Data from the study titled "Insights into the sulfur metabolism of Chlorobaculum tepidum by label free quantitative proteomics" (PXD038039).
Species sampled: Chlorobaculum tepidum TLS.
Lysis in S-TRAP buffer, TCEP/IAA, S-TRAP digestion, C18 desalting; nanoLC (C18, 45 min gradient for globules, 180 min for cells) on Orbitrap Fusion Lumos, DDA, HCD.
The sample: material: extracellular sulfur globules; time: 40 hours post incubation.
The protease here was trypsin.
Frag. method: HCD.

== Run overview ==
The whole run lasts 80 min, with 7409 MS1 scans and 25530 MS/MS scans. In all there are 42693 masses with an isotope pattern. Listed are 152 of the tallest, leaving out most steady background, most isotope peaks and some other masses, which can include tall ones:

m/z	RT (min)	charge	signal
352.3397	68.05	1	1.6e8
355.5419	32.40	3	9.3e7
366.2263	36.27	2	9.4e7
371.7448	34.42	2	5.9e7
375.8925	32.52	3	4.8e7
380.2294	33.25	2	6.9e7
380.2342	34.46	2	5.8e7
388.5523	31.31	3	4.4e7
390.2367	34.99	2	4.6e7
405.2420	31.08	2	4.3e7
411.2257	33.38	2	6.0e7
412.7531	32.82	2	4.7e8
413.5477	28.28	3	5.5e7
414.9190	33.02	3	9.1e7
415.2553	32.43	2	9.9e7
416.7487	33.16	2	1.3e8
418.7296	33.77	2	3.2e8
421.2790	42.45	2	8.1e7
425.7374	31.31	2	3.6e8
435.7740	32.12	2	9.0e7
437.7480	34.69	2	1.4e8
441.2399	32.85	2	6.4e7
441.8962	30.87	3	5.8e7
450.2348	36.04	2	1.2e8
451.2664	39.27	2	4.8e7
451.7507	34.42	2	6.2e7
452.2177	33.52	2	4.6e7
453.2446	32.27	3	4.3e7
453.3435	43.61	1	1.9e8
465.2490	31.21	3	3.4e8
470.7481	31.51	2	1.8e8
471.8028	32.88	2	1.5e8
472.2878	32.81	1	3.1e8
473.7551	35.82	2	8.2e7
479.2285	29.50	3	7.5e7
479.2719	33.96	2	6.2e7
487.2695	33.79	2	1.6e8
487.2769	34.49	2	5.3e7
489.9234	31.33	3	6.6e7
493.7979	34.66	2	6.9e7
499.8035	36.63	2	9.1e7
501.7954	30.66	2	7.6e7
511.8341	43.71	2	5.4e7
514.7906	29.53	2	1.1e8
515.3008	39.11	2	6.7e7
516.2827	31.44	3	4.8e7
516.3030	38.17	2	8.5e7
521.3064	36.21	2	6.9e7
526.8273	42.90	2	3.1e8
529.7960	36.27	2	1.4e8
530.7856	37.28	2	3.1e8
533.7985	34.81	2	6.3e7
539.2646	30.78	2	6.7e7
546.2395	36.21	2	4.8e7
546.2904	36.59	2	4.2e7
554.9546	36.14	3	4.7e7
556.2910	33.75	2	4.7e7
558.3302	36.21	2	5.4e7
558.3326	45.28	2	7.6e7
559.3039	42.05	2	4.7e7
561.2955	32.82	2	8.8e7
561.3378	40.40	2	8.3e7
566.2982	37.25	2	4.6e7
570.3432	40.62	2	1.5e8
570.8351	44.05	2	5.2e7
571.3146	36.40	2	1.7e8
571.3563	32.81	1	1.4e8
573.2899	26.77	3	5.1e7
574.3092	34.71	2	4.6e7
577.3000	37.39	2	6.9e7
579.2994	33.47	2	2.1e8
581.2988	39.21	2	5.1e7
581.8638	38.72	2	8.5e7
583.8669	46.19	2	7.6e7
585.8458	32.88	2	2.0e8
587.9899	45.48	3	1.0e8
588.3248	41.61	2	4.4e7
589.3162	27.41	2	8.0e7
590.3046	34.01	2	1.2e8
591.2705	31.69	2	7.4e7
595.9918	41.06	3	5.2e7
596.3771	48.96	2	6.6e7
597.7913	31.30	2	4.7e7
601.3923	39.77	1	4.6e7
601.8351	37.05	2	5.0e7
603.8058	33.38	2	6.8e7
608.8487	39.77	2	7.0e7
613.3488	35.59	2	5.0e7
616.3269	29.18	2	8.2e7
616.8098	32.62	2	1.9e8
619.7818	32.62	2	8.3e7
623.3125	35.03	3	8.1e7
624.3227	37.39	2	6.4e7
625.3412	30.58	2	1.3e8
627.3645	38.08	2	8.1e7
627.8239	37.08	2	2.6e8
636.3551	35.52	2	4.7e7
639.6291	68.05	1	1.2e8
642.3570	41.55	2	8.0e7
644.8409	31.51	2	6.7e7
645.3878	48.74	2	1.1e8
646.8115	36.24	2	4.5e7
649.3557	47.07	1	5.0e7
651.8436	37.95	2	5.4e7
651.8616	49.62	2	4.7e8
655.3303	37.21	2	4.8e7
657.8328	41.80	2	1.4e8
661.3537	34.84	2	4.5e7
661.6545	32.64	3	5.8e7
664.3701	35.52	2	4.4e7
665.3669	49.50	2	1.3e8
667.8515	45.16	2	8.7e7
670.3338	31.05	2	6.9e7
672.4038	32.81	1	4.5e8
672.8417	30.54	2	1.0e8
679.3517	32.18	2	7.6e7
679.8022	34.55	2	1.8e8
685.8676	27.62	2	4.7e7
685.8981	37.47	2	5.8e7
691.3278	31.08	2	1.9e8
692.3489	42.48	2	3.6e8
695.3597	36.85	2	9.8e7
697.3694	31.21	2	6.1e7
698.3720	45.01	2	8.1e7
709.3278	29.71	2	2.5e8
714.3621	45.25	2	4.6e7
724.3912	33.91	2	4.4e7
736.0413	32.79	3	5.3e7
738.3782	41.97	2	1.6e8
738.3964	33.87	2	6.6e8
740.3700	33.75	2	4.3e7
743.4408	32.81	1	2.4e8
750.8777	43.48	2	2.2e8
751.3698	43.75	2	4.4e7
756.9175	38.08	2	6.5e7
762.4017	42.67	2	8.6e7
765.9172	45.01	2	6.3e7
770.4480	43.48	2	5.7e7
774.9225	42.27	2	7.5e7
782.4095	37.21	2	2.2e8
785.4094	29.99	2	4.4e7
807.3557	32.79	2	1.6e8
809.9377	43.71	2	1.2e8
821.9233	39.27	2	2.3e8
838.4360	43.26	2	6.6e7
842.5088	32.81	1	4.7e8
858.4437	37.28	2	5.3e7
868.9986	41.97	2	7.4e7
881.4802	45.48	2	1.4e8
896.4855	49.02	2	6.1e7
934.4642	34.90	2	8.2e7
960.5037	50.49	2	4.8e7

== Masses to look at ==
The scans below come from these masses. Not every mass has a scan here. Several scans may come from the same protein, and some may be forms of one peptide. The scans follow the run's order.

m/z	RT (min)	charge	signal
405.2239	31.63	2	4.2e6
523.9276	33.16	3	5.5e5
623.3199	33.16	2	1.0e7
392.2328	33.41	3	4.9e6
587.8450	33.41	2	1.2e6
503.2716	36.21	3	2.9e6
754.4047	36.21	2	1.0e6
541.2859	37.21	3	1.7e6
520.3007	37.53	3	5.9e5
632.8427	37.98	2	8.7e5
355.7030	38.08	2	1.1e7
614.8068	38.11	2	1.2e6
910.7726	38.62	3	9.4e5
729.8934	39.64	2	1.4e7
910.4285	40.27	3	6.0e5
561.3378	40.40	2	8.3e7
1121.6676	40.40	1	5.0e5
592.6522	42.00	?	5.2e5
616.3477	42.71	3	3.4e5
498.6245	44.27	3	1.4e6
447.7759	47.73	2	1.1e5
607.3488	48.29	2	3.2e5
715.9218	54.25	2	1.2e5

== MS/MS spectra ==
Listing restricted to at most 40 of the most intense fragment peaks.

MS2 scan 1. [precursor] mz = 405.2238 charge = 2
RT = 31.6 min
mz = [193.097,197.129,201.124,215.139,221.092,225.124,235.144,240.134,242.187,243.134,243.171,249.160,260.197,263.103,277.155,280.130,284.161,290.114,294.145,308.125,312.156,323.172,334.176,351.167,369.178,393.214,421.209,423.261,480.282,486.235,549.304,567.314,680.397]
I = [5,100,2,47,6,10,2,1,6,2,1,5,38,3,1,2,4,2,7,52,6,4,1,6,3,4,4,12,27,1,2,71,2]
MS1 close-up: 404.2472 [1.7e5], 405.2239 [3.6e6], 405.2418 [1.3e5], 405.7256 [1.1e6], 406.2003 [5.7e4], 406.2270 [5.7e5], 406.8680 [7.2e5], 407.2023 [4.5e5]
Peak assignments: 193.097 -> internal GY-CO, 201.124 -> internal IS, 215.139 -> a2, 221.092 -> internal GY, 225.124 -> b2-H2O, 242.187 -> y2-H2O, 243.134 -> b2, 243.171 -> y2-NH3, 249.160 -> internal YL-CO, 260.197 -> y2, 277.155 -> internal YL, 284.161 -> y5++, 290.114 -> internal SGY-H2O, 308.125 -> internal SGY, 312.156 -> b3-H2O, 334.176 -> internal GYL, 369.178 -> b4-H2O, 421.209 -> internal ISGY, 423.261 -> y3, 480.282 -> y4, 549.304 -> y5-H2O, 567.314 -> y5, 680.397 -> y6
ID: EISGYLK, probability 99%

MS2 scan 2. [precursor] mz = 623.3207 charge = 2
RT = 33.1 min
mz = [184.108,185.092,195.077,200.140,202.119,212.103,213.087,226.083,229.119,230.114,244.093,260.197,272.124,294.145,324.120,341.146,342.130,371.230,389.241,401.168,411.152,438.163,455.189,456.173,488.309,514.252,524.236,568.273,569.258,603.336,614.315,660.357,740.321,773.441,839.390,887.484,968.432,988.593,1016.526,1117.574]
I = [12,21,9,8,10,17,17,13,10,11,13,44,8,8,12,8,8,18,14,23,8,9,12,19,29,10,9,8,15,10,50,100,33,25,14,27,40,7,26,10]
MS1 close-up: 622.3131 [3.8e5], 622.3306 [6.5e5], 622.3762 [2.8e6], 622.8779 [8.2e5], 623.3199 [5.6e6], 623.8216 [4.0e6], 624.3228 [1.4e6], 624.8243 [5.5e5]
Peak assignments: 202.119 -> a2, 212.103 -> b2-H2O, 213.087 -> b2-NH3, 226.083 -> internal EN-H2O, 229.119 -> internal VE, 230.114 -> b2, 244.093 -> internal EN, 260.197 -> y2, 272.124 -> internal GDV, 341.146 -> b3-H2O, 342.130 -> b3-NH3, 371.230 -> y3-H2O, 389.241 -> y3, 401.168 -> internal GDVE, 455.189 -> b4-H2O, 456.173 -> b4-NH3, 488.309 -> y4, 568.273 -> b5-H2O, 569.258 -> b5-NH3, 603.336 -> y5, 614.315 -> precursor-H2O++, 660.357 -> y6, 740.321 -> b7-H2O, 773.441 -> y7, 839.390 -> b8-H2O, 887.484 -> y8, 968.432 -> b9-H2O, 1016.526 -> y9, 1117.574 -> y10
ID: QTENIGDVEIK, probability 99%

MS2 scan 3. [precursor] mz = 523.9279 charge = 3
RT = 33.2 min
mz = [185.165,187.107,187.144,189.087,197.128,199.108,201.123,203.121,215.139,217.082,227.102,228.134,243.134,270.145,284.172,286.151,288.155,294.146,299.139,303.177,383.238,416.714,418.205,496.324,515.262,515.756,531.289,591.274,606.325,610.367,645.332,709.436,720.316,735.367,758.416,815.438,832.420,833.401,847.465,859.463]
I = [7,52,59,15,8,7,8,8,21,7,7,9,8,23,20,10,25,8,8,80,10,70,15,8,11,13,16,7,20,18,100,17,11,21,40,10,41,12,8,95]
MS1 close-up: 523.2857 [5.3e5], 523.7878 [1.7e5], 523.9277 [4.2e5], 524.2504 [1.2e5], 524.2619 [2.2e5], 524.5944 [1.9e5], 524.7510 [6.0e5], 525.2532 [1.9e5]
Peak assignments: 284.172 -> y2, 383.238 -> y3, 496.324 -> y4, 610.367 -> y5, 709.436 -> y6
ID: GDNM[+15.9949]ADIQVNLVHK, probability 90%
Probably mixed in: SVTLNIDQR/2 at m/z 523.29, with 187.107 -> b2, 288.155 -> b3, 303.177 -> y2, 418.205 -> y3, 531.289 -> y4, 645.332 -> y5, 758.416 -> y6, 859.463 -> y7

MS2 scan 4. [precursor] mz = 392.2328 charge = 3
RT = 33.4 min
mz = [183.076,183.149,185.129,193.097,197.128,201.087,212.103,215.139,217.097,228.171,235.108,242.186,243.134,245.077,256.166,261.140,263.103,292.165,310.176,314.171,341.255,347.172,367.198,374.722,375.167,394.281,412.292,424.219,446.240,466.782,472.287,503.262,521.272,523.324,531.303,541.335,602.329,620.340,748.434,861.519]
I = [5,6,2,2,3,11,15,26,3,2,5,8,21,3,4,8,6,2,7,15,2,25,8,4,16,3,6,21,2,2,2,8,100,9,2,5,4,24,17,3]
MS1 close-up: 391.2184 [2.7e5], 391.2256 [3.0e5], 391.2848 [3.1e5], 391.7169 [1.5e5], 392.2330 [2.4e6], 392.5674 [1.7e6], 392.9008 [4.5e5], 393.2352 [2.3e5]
Peak assignments: 183.076 -> internal EA-H2O, 185.129 -> internal AI, 197.128 -> internal VP, 201.087 -> internal EA, 212.103 -> internal PGG, 215.139 -> a2, 228.171 -> internal KV, 242.186 -> internal IK, 243.134 -> b2, 261.140 -> y5++, 292.165 -> y2-H2O, 310.176 -> y2, 314.171 -> b3, 341.255 -> internal IKV, 367.198 -> y3, 374.722 -> y7++, 375.167 -> internal PGGY, 412.292 -> internal AIKV, 424.219 -> y4, 466.782 -> y9++, 521.272 -> y5, 531.303 -> y10++, 620.340 -> y6, 748.434 -> y7, 861.519 -> y8
ID: IEAIKVPGGYK, probability 99%

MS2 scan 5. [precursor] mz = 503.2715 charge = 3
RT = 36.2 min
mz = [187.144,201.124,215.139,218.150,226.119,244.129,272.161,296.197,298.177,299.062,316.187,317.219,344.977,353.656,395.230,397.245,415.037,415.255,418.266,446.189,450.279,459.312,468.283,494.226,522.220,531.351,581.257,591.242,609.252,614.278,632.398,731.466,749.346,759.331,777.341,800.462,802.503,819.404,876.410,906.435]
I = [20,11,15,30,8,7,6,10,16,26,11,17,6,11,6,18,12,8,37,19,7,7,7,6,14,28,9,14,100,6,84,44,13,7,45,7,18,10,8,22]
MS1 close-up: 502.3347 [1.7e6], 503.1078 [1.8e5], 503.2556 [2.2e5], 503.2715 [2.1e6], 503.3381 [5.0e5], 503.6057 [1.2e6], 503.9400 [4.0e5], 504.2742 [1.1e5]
Peak assignments: 187.144 -> internal TL-CO, 201.124 -> y2-NH3, 215.139 -> internal TL, 218.150 -> y2, 226.119 -> b2-H2O, 244.129 -> b2, 272.161 -> internal AVT, 298.177 -> internal TLT-H2O, 316.187 -> internal TLT, 317.219 -> y3, 353.656 -> b6++, 415.255 -> internal VTLT, 418.266 -> y4, 446.189 -> b4, 450.279 -> y9++, 494.226 -> internal KSDY, 531.351 -> y5, 581.257 -> a5, 591.242 -> b5-H2O, 609.252 -> b5, 632.398 -> y6, 731.466 -> y7, 749.346 -> a7, 759.331 -> b7-H2O, 777.341 -> b7, 802.503 -> y8, 876.410 -> b8
ID: DKSDYPAVTLTVAK, probability 99%

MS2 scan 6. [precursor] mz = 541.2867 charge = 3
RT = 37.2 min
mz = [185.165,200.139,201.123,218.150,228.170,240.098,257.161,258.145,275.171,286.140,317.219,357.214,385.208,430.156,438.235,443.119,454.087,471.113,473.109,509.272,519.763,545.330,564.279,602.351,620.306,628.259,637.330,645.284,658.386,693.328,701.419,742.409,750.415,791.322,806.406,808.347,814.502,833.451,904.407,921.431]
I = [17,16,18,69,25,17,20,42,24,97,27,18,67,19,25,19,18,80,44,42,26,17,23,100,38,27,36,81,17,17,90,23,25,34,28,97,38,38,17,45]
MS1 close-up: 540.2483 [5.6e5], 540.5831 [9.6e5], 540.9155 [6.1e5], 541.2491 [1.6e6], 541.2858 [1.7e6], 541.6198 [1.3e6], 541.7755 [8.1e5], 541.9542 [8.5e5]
Peak assignments: 200.139 -> y2-H2O, 201.123 -> y2-NH3, 218.150 -> y2, 228.170 -> internal VK, 286.140 -> internal VGE, 317.219 -> y3, 385.208 -> internal VGEV, 430.156 -> internal DENA, 545.330 -> y5, 602.351 -> y6, 628.259 -> b6-NH3, 645.284 -> b6, 701.419 -> y7, 791.322 -> b7-NH3, 808.347 -> b7, 814.502 -> y8, 904.407 -> b8-NH3, 921.431 -> b8
ID: SKDENAYIVGEVVKA, probability 99%

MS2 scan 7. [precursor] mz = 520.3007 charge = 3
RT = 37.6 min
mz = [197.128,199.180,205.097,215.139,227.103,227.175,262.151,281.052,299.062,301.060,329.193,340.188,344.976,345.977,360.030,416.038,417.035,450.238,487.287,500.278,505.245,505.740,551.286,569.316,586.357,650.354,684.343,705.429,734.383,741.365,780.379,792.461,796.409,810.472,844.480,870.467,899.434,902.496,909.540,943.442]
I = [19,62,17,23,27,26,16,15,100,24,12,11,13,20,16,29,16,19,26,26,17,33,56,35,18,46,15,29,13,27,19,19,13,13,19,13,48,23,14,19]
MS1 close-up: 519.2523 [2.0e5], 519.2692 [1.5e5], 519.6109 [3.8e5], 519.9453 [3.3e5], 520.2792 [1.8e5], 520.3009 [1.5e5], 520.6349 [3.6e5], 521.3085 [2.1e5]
Peak assignments: 450.238 -> y4, 487.287 -> y5-CH4SO, 551.286 -> y5, 586.357 -> y6-CH4SO, 650.354 -> y6, 705.429 -> b7-H2O, 792.461 -> b8-H2O, 810.472 -> b8, 909.540 -> b9
ID: LKPEIAASVVTGM[+15.9949]VK, probability 90%

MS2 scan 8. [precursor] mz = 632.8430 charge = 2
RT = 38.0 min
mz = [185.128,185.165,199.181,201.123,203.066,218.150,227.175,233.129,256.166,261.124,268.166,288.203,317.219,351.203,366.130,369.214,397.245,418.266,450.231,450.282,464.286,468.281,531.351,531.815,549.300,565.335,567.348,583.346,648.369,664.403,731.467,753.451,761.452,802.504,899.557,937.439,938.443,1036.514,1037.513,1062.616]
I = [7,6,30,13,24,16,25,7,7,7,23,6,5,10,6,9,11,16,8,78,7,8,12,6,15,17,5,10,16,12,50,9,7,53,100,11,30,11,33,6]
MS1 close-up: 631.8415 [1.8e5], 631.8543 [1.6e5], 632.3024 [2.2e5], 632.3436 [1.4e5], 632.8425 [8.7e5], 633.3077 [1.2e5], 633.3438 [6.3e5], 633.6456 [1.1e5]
Against scan 5, the neutral mass is about 243.12 Da lighter. Shared peaks include that scan's y2, y3, y4, y5, y7, y8 and y9++. Shifted by that mass: that scan's b4 to 203.066 (b2 here), b5 to 366.130 (b3 here).
Peak assignments: 201.123 -> y2-NH3, 203.066 -> b2, 218.150 -> y2, 233.129 -> internal YP-CO, 261.124 -> internal YP, 268.166 -> internal PAV, 317.219 -> y3, 366.130 -> b3, 369.214 -> internal PAVT, 418.266 -> y4, 450.282 -> y9++, 531.351 -> y5, 531.815 -> y10++, 583.346 -> internal PAVTLT, 731.467 -> y7, 802.504 -> y8, 899.557 -> y9, 1062.616 -> y10
ID: SDYPAVTLTVAK, probability 99%

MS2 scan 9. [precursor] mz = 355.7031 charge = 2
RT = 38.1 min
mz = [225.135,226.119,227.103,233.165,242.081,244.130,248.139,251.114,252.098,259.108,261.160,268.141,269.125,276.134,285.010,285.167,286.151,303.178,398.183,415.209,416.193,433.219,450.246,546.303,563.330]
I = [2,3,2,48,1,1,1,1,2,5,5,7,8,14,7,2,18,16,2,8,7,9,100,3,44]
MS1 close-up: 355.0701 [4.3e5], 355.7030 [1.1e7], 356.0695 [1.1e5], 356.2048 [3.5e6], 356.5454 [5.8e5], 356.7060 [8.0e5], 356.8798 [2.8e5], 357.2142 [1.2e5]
Peak assignments: none
ID: unassigned

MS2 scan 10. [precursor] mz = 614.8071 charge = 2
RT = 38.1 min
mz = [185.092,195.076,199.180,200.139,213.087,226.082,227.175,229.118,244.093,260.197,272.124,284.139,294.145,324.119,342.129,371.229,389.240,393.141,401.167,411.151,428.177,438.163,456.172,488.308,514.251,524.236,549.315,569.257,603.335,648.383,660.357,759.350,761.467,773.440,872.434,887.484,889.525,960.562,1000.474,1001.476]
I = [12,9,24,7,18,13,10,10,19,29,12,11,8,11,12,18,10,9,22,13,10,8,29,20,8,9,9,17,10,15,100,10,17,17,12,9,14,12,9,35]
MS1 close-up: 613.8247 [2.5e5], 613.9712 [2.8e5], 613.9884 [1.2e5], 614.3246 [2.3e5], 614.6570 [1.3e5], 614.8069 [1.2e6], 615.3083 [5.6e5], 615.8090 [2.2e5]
Against scan 2, the neutral mass is about 17.03 Da lighter. Shared peaks include that scan's y2, y3, y4, y5, y6, y7 and y8. Moved by the same mass: that scan's b2 to 213.087.
Peak assignments: 185.092 -> a2, 195.076 -> b2-H2O, 213.087 -> b2, 226.082 -> internal EN-H2O, 229.118 -> internal VE, 244.093 -> internal EN, 260.197 -> y2, 272.124 -> internal GDV, 324.119 -> b3-H2O, 342.129 -> b3, 371.229 -> y3-H2O, 389.240 -> y3, 401.167 -> internal GDVE, 428.177 -> a4, 438.163 -> b4-H2O, 456.172 -> b4, 488.308 -> y4, 569.257 -> b5, 603.335 -> y5, 660.357 -> y6, 773.440 -> y7, 887.484 -> y8
ID: [-17.0265]-QTENIGDVEIK, probability 99%

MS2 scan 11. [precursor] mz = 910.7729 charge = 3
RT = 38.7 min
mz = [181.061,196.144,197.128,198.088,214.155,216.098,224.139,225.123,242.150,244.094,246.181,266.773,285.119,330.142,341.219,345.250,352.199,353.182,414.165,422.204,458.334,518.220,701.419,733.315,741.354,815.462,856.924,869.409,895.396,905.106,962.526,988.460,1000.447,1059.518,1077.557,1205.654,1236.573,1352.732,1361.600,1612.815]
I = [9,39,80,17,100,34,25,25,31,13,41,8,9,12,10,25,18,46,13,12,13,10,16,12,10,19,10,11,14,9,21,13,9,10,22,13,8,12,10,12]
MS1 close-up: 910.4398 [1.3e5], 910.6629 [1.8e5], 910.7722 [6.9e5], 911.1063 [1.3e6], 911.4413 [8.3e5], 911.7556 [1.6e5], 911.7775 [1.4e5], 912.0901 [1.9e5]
Peak assignments: 198.088 -> internal QS-H2O, 214.155 -> a2, 216.098 -> internal QS, 224.139 -> b2-H2O, 225.123 -> b2-NH3, 242.150 -> b2, 244.094 -> internal NE, 246.181 -> y2, 330.142 -> internal NSQ, 345.250 -> y3, 352.199 -> b3-H2O, 353.182 -> b3-NH3, 458.334 -> y4, 701.419 -> y6, 741.354 -> b7-H2O, 815.462 -> y7, 856.924 -> y15++, 869.409 -> b8-H2O, 905.106 -> precursor-NH3+++, 962.526 -> y8, 1000.447 -> b9-H2O, 1077.557 -> y9, 1205.654 -> y10, 1236.573 -> y22-NH3++, 1352.732 -> y11
ID: QIQSTNSQMTSGDFKDFNENIVVK, probability 90%

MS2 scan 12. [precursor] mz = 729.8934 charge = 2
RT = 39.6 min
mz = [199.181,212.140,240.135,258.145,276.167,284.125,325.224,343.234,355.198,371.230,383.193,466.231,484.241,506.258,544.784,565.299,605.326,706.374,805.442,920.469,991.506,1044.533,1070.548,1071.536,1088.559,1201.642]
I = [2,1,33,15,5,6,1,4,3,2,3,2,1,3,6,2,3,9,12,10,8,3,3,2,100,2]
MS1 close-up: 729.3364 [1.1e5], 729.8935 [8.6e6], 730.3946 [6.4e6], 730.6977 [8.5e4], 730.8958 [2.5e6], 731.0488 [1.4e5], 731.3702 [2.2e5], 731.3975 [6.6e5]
Peak assignments: 240.135 -> b3-H2O, 258.145 -> b3, 276.167 -> y2, 284.125 -> internal PAD, 343.234 -> a4, 371.230 -> b4, 383.193 -> internal PADV, 484.241 -> internal PADVT, 506.258 -> y4, 544.784 -> y10++, 605.326 -> y5, 706.374 -> y6, 805.442 -> y7, 920.469 -> y8, 991.506 -> y9, 1070.548 -> y10-H2O, 1071.536 -> y10-NH3, 1088.559 -> y10, 1201.642 -> y11
ID: GSLIPADVTVTETR, probability 99%

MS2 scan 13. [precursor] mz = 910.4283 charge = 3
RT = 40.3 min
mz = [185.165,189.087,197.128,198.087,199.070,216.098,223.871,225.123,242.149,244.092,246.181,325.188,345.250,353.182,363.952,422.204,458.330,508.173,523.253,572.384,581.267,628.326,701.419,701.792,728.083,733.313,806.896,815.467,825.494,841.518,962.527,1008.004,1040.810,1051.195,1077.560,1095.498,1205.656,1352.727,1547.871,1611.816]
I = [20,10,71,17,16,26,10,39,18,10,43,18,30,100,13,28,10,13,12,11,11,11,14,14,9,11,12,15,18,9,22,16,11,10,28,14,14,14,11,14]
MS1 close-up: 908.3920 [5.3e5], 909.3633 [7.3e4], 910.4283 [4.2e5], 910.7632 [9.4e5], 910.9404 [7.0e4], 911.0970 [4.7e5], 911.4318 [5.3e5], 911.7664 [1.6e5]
Against scan 11, this peptide measures about 1.03 Da lighter. Recurring here: scan 11's y3, y4, y6, y7, y8, y9, y10 and y11.
Peak assignments: 189.087 -> internal ST, 197.128 -> a2, 198.087 -> internal QS-H2O, 216.098 -> internal QS, 225.123 -> b2, 242.149 -> internal IQ, 244.092 -> internal NE, 246.181 -> y2, 325.188 -> a3, 345.250 -> y3, 353.182 -> b3, 422.204 -> b4-H2O, 458.330 -> y4, 523.253 -> b5-H2O, 572.384 -> y5, 701.419 -> y6, 815.467 -> y7, 962.527 -> y8, 1077.560 -> y9, 1205.656 -> y10, 1352.727 -> y11, 1611.816 -> y14
ID: [-17.0265]-QIQSTNSQM[+15.9949]TSGDFKDFNENIVVK, probability 99%

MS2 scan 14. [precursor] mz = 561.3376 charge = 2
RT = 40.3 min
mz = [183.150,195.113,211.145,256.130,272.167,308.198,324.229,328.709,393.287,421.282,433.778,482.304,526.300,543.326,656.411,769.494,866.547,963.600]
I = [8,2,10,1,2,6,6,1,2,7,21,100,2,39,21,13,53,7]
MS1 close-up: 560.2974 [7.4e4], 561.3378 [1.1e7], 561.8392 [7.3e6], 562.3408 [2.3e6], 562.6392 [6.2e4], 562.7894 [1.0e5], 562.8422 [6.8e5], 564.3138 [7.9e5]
Peak assignments: 183.150 -> internal PI-CO, 195.113 -> internal PP, 211.145 -> internal PI, 256.130 -> b3, 272.167 -> y5++, 308.198 -> internal PPI, 324.229 -> internal PIL, 328.709 -> y6++, 421.282 -> internal PPIL, 433.778 -> y8++, 482.304 -> y9++, 526.300 -> y5-NH3, 543.326 -> y5, 656.411 -> y6, 769.494 -> y7, 866.547 -> y8, 963.600 -> y9
ID: SAPPILPISAR, probability 99%

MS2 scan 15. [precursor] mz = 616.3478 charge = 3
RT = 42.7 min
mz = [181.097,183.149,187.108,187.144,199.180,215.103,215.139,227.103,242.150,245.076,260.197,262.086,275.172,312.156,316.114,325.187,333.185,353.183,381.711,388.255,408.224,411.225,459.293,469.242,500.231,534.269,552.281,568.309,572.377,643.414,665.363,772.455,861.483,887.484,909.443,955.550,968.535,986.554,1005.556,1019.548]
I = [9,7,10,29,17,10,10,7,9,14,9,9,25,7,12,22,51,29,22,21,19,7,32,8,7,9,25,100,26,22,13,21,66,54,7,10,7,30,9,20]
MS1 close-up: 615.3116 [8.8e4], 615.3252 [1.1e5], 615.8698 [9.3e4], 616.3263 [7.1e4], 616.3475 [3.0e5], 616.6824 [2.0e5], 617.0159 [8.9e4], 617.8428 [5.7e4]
Peak assignments: 187.108 -> internal DV-CO, 215.103 -> internal DV, 242.150 -> internal AIG, 245.076 -> internal DE, 275.172 -> y3, 312.156 -> internal DVP, 316.114 -> internal DEA, 333.185 -> b6++, 381.711 -> b7++, 388.255 -> y4, 411.225 -> internal PVVD, 459.293 -> y5, 469.242 -> b4, 568.309 -> b5, 572.377 -> y6, 643.414 -> y7, 665.363 -> b6, 772.455 -> y8, 861.483 -> b8, 887.484 -> y9, 968.535 -> y10-H2O, 986.554 -> y10
ID: KPQDVPPVVDEAIAIGAK, probability 99%

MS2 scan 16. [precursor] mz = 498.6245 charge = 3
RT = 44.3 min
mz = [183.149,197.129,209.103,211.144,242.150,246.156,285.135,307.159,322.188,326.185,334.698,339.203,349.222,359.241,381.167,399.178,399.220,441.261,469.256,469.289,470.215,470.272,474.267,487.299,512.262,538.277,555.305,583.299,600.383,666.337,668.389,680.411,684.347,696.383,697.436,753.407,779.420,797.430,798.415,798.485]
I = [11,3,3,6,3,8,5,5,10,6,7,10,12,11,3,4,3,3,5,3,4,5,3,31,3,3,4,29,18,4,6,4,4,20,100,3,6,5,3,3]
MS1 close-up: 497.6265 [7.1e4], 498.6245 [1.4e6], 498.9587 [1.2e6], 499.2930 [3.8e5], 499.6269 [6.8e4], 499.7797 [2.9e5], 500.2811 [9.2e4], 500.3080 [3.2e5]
Peak assignments: 183.149 -> internal PL-CO, 209.103 -> internal AH, 211.144 -> internal PL, 242.150 -> internal LQ, 246.156 -> y2, 285.135 -> internal HF, 322.188 -> b3, 339.203 -> internal PLQ, 349.222 -> y6++, 359.241 -> y3, 399.178 -> internal HFN, 399.220 -> b7++, 441.261 -> a4, 469.256 -> b4, 469.289 -> y4-H2O, 470.215 -> internal AHFN, 470.272 -> y4-NH3, 487.299 -> y4, 512.262 -> internal HFNI, 555.305 -> a5, 583.299 -> b5, 600.383 -> y5, 668.389 -> a6, 680.411 -> y6-NH3, 696.383 -> b6, 697.436 -> y6, 779.420 -> b7-H2O, 797.430 -> b7, 798.485 -> y7
ID: LAHFNITPLQIAR, probability 99%

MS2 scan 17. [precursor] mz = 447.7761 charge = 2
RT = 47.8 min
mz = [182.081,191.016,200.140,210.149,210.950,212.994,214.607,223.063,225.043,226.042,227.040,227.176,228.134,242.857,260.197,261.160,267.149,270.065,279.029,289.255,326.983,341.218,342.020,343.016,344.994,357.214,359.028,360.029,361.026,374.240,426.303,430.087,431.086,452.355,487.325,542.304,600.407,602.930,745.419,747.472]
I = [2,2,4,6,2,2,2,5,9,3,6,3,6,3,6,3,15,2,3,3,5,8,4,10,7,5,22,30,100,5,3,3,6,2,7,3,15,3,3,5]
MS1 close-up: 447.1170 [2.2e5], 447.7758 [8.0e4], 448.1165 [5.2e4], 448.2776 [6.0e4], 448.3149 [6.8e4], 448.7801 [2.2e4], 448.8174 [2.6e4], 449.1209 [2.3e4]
Peak assignments: 260.197 -> y2, 267.149 -> a2, 357.214 -> y3-NH3, 374.240 -> y3, 487.325 -> y4, 600.407 -> y5, 747.472 -> y6
ID: FFILNIK, probability 99%

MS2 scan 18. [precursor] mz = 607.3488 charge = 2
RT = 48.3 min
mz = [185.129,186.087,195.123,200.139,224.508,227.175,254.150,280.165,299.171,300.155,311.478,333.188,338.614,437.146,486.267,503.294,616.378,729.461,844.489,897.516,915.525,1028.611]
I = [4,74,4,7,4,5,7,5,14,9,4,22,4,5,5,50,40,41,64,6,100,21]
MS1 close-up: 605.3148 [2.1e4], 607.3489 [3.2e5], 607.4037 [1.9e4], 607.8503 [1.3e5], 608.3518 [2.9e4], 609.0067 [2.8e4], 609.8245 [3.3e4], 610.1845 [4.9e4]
Peak assignments: 185.129 -> internal IA, 186.087 -> b2, 227.175 -> internal LL, 299.171 -> b3, 300.155 -> internal IAD, 333.188 -> y3, 486.267 -> y5-NH3, 503.294 -> y5, 616.378 -> y6, 729.461 -> y7, 844.489 -> y8, 897.516 -> y9-H2O, 915.525 -> y9, 1028.611 -> y10
ID: ANIADLLGIGTR, probability 99%

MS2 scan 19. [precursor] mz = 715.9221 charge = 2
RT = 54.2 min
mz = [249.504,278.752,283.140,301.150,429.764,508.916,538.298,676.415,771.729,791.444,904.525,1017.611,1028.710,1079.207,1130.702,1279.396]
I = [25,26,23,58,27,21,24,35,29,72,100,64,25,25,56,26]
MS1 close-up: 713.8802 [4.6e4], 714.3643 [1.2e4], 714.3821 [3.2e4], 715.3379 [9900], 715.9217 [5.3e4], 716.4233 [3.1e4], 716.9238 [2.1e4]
Peak assignments: 283.140 -> b3-H2O, 301.150 -> b3, 676.415 -> y5, 791.444 -> y6, 904.525 -> y7, 1017.611 -> y8, 1130.702 -> y9
ID: NSVLLIDFIQIR, probability 90%

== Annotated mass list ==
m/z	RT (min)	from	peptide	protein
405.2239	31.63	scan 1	EISGYLK	AcrB/AcrD/AcrF family protein (Q8KAV4)
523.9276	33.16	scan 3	GDNM[+15.9949]ADIQVNLVHK	AcrB/AcrD/AcrF family protein (Q8KAV4)
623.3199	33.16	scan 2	QTENIGDVEIK	AcrB/AcrD/AcrF family protein (Q8KAV4)
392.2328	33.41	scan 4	IEAIKVPGGYK	AcrB/AcrD/AcrF family protein (Q8KAV4)
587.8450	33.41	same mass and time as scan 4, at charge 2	IEAIKVPGGYK	AcrB/AcrD/AcrF family protein (Q8KAV4)
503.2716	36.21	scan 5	DKSDYPAVTLTVAK	AcrB/AcrD/AcrF family protein (Q8KAV4)
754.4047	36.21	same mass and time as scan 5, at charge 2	DKSDYPAVTLTVAK	AcrB/AcrD/AcrF family protein (Q8KAV4)
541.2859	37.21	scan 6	SKDENAYIVGEVVKA	purM
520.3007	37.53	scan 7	LKPEIAASVVTGM[+15.9949]VK	purM
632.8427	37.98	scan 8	SDYPAVTLTVAK	AcrB/AcrD/AcrF family protein (Q8KAV4)
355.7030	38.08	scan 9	unknown	-
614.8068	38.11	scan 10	[-17.0265]-QTENIGDVEIK	AcrB/AcrD/AcrF family protein (Q8KAV4)
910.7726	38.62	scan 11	QIQSTNSQMTSGDFKDFNENIVVK	AcrB/AcrD/AcrF family protein (Q8KAV4)
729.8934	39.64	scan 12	GSLIPADVTVTETR	AcrB/AcrD/AcrF family protein (Q8KAV4)
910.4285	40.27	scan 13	[-17.0265]-QIQSTNSQM[+15.9949]TSGDFKDFNENIVVK	AcrB/AcrD/AcrF family protein (Q8KAV4)
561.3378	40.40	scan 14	SAPPILPISAR	C-type cytochrome, putative (Q8KAX5)
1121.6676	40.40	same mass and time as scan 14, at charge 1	SAPPILPISAR	C-type cytochrome, putative (Q8KAX5)
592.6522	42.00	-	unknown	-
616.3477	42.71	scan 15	KPQDVPPVVDEAIAIGAK	CoA-binding domain-containing protein (Q8KCR9)
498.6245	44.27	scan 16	LAHFNITPLQIAR	AcrB/AcrD/AcrF family protein (Q8KAV4)
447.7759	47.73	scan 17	FFILNIK	Uncharacterized protein (Q8KG50)
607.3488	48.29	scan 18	ANIADLLGIGTR	DUF4438 domain-containing protein (Q8KB19)
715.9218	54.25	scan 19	NSVLLIDFIQIR	AcrB/AcrD/AcrF family protein (Q8KAV4)

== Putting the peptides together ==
- Scans 1, 2, 3, 4, 5, 8, 10, 11, 12, 13, 16 and 19: 10 peptides of AcrB/AcrD/AcrF family protein (CT2047, Q8KAV4). These scans cover residues 171-181, 197-233, 288-301, 323-336, 597-603, 635-648, 869-879 and 980-991 of its 1077 residues.
- Scans 6 and 7: 2 peptides of Phosphoribosylformylglycinamidine cyclo-ligase (purM, Q8KG74). These scans cover residues 109-123 and 315-329 of its 329 residues.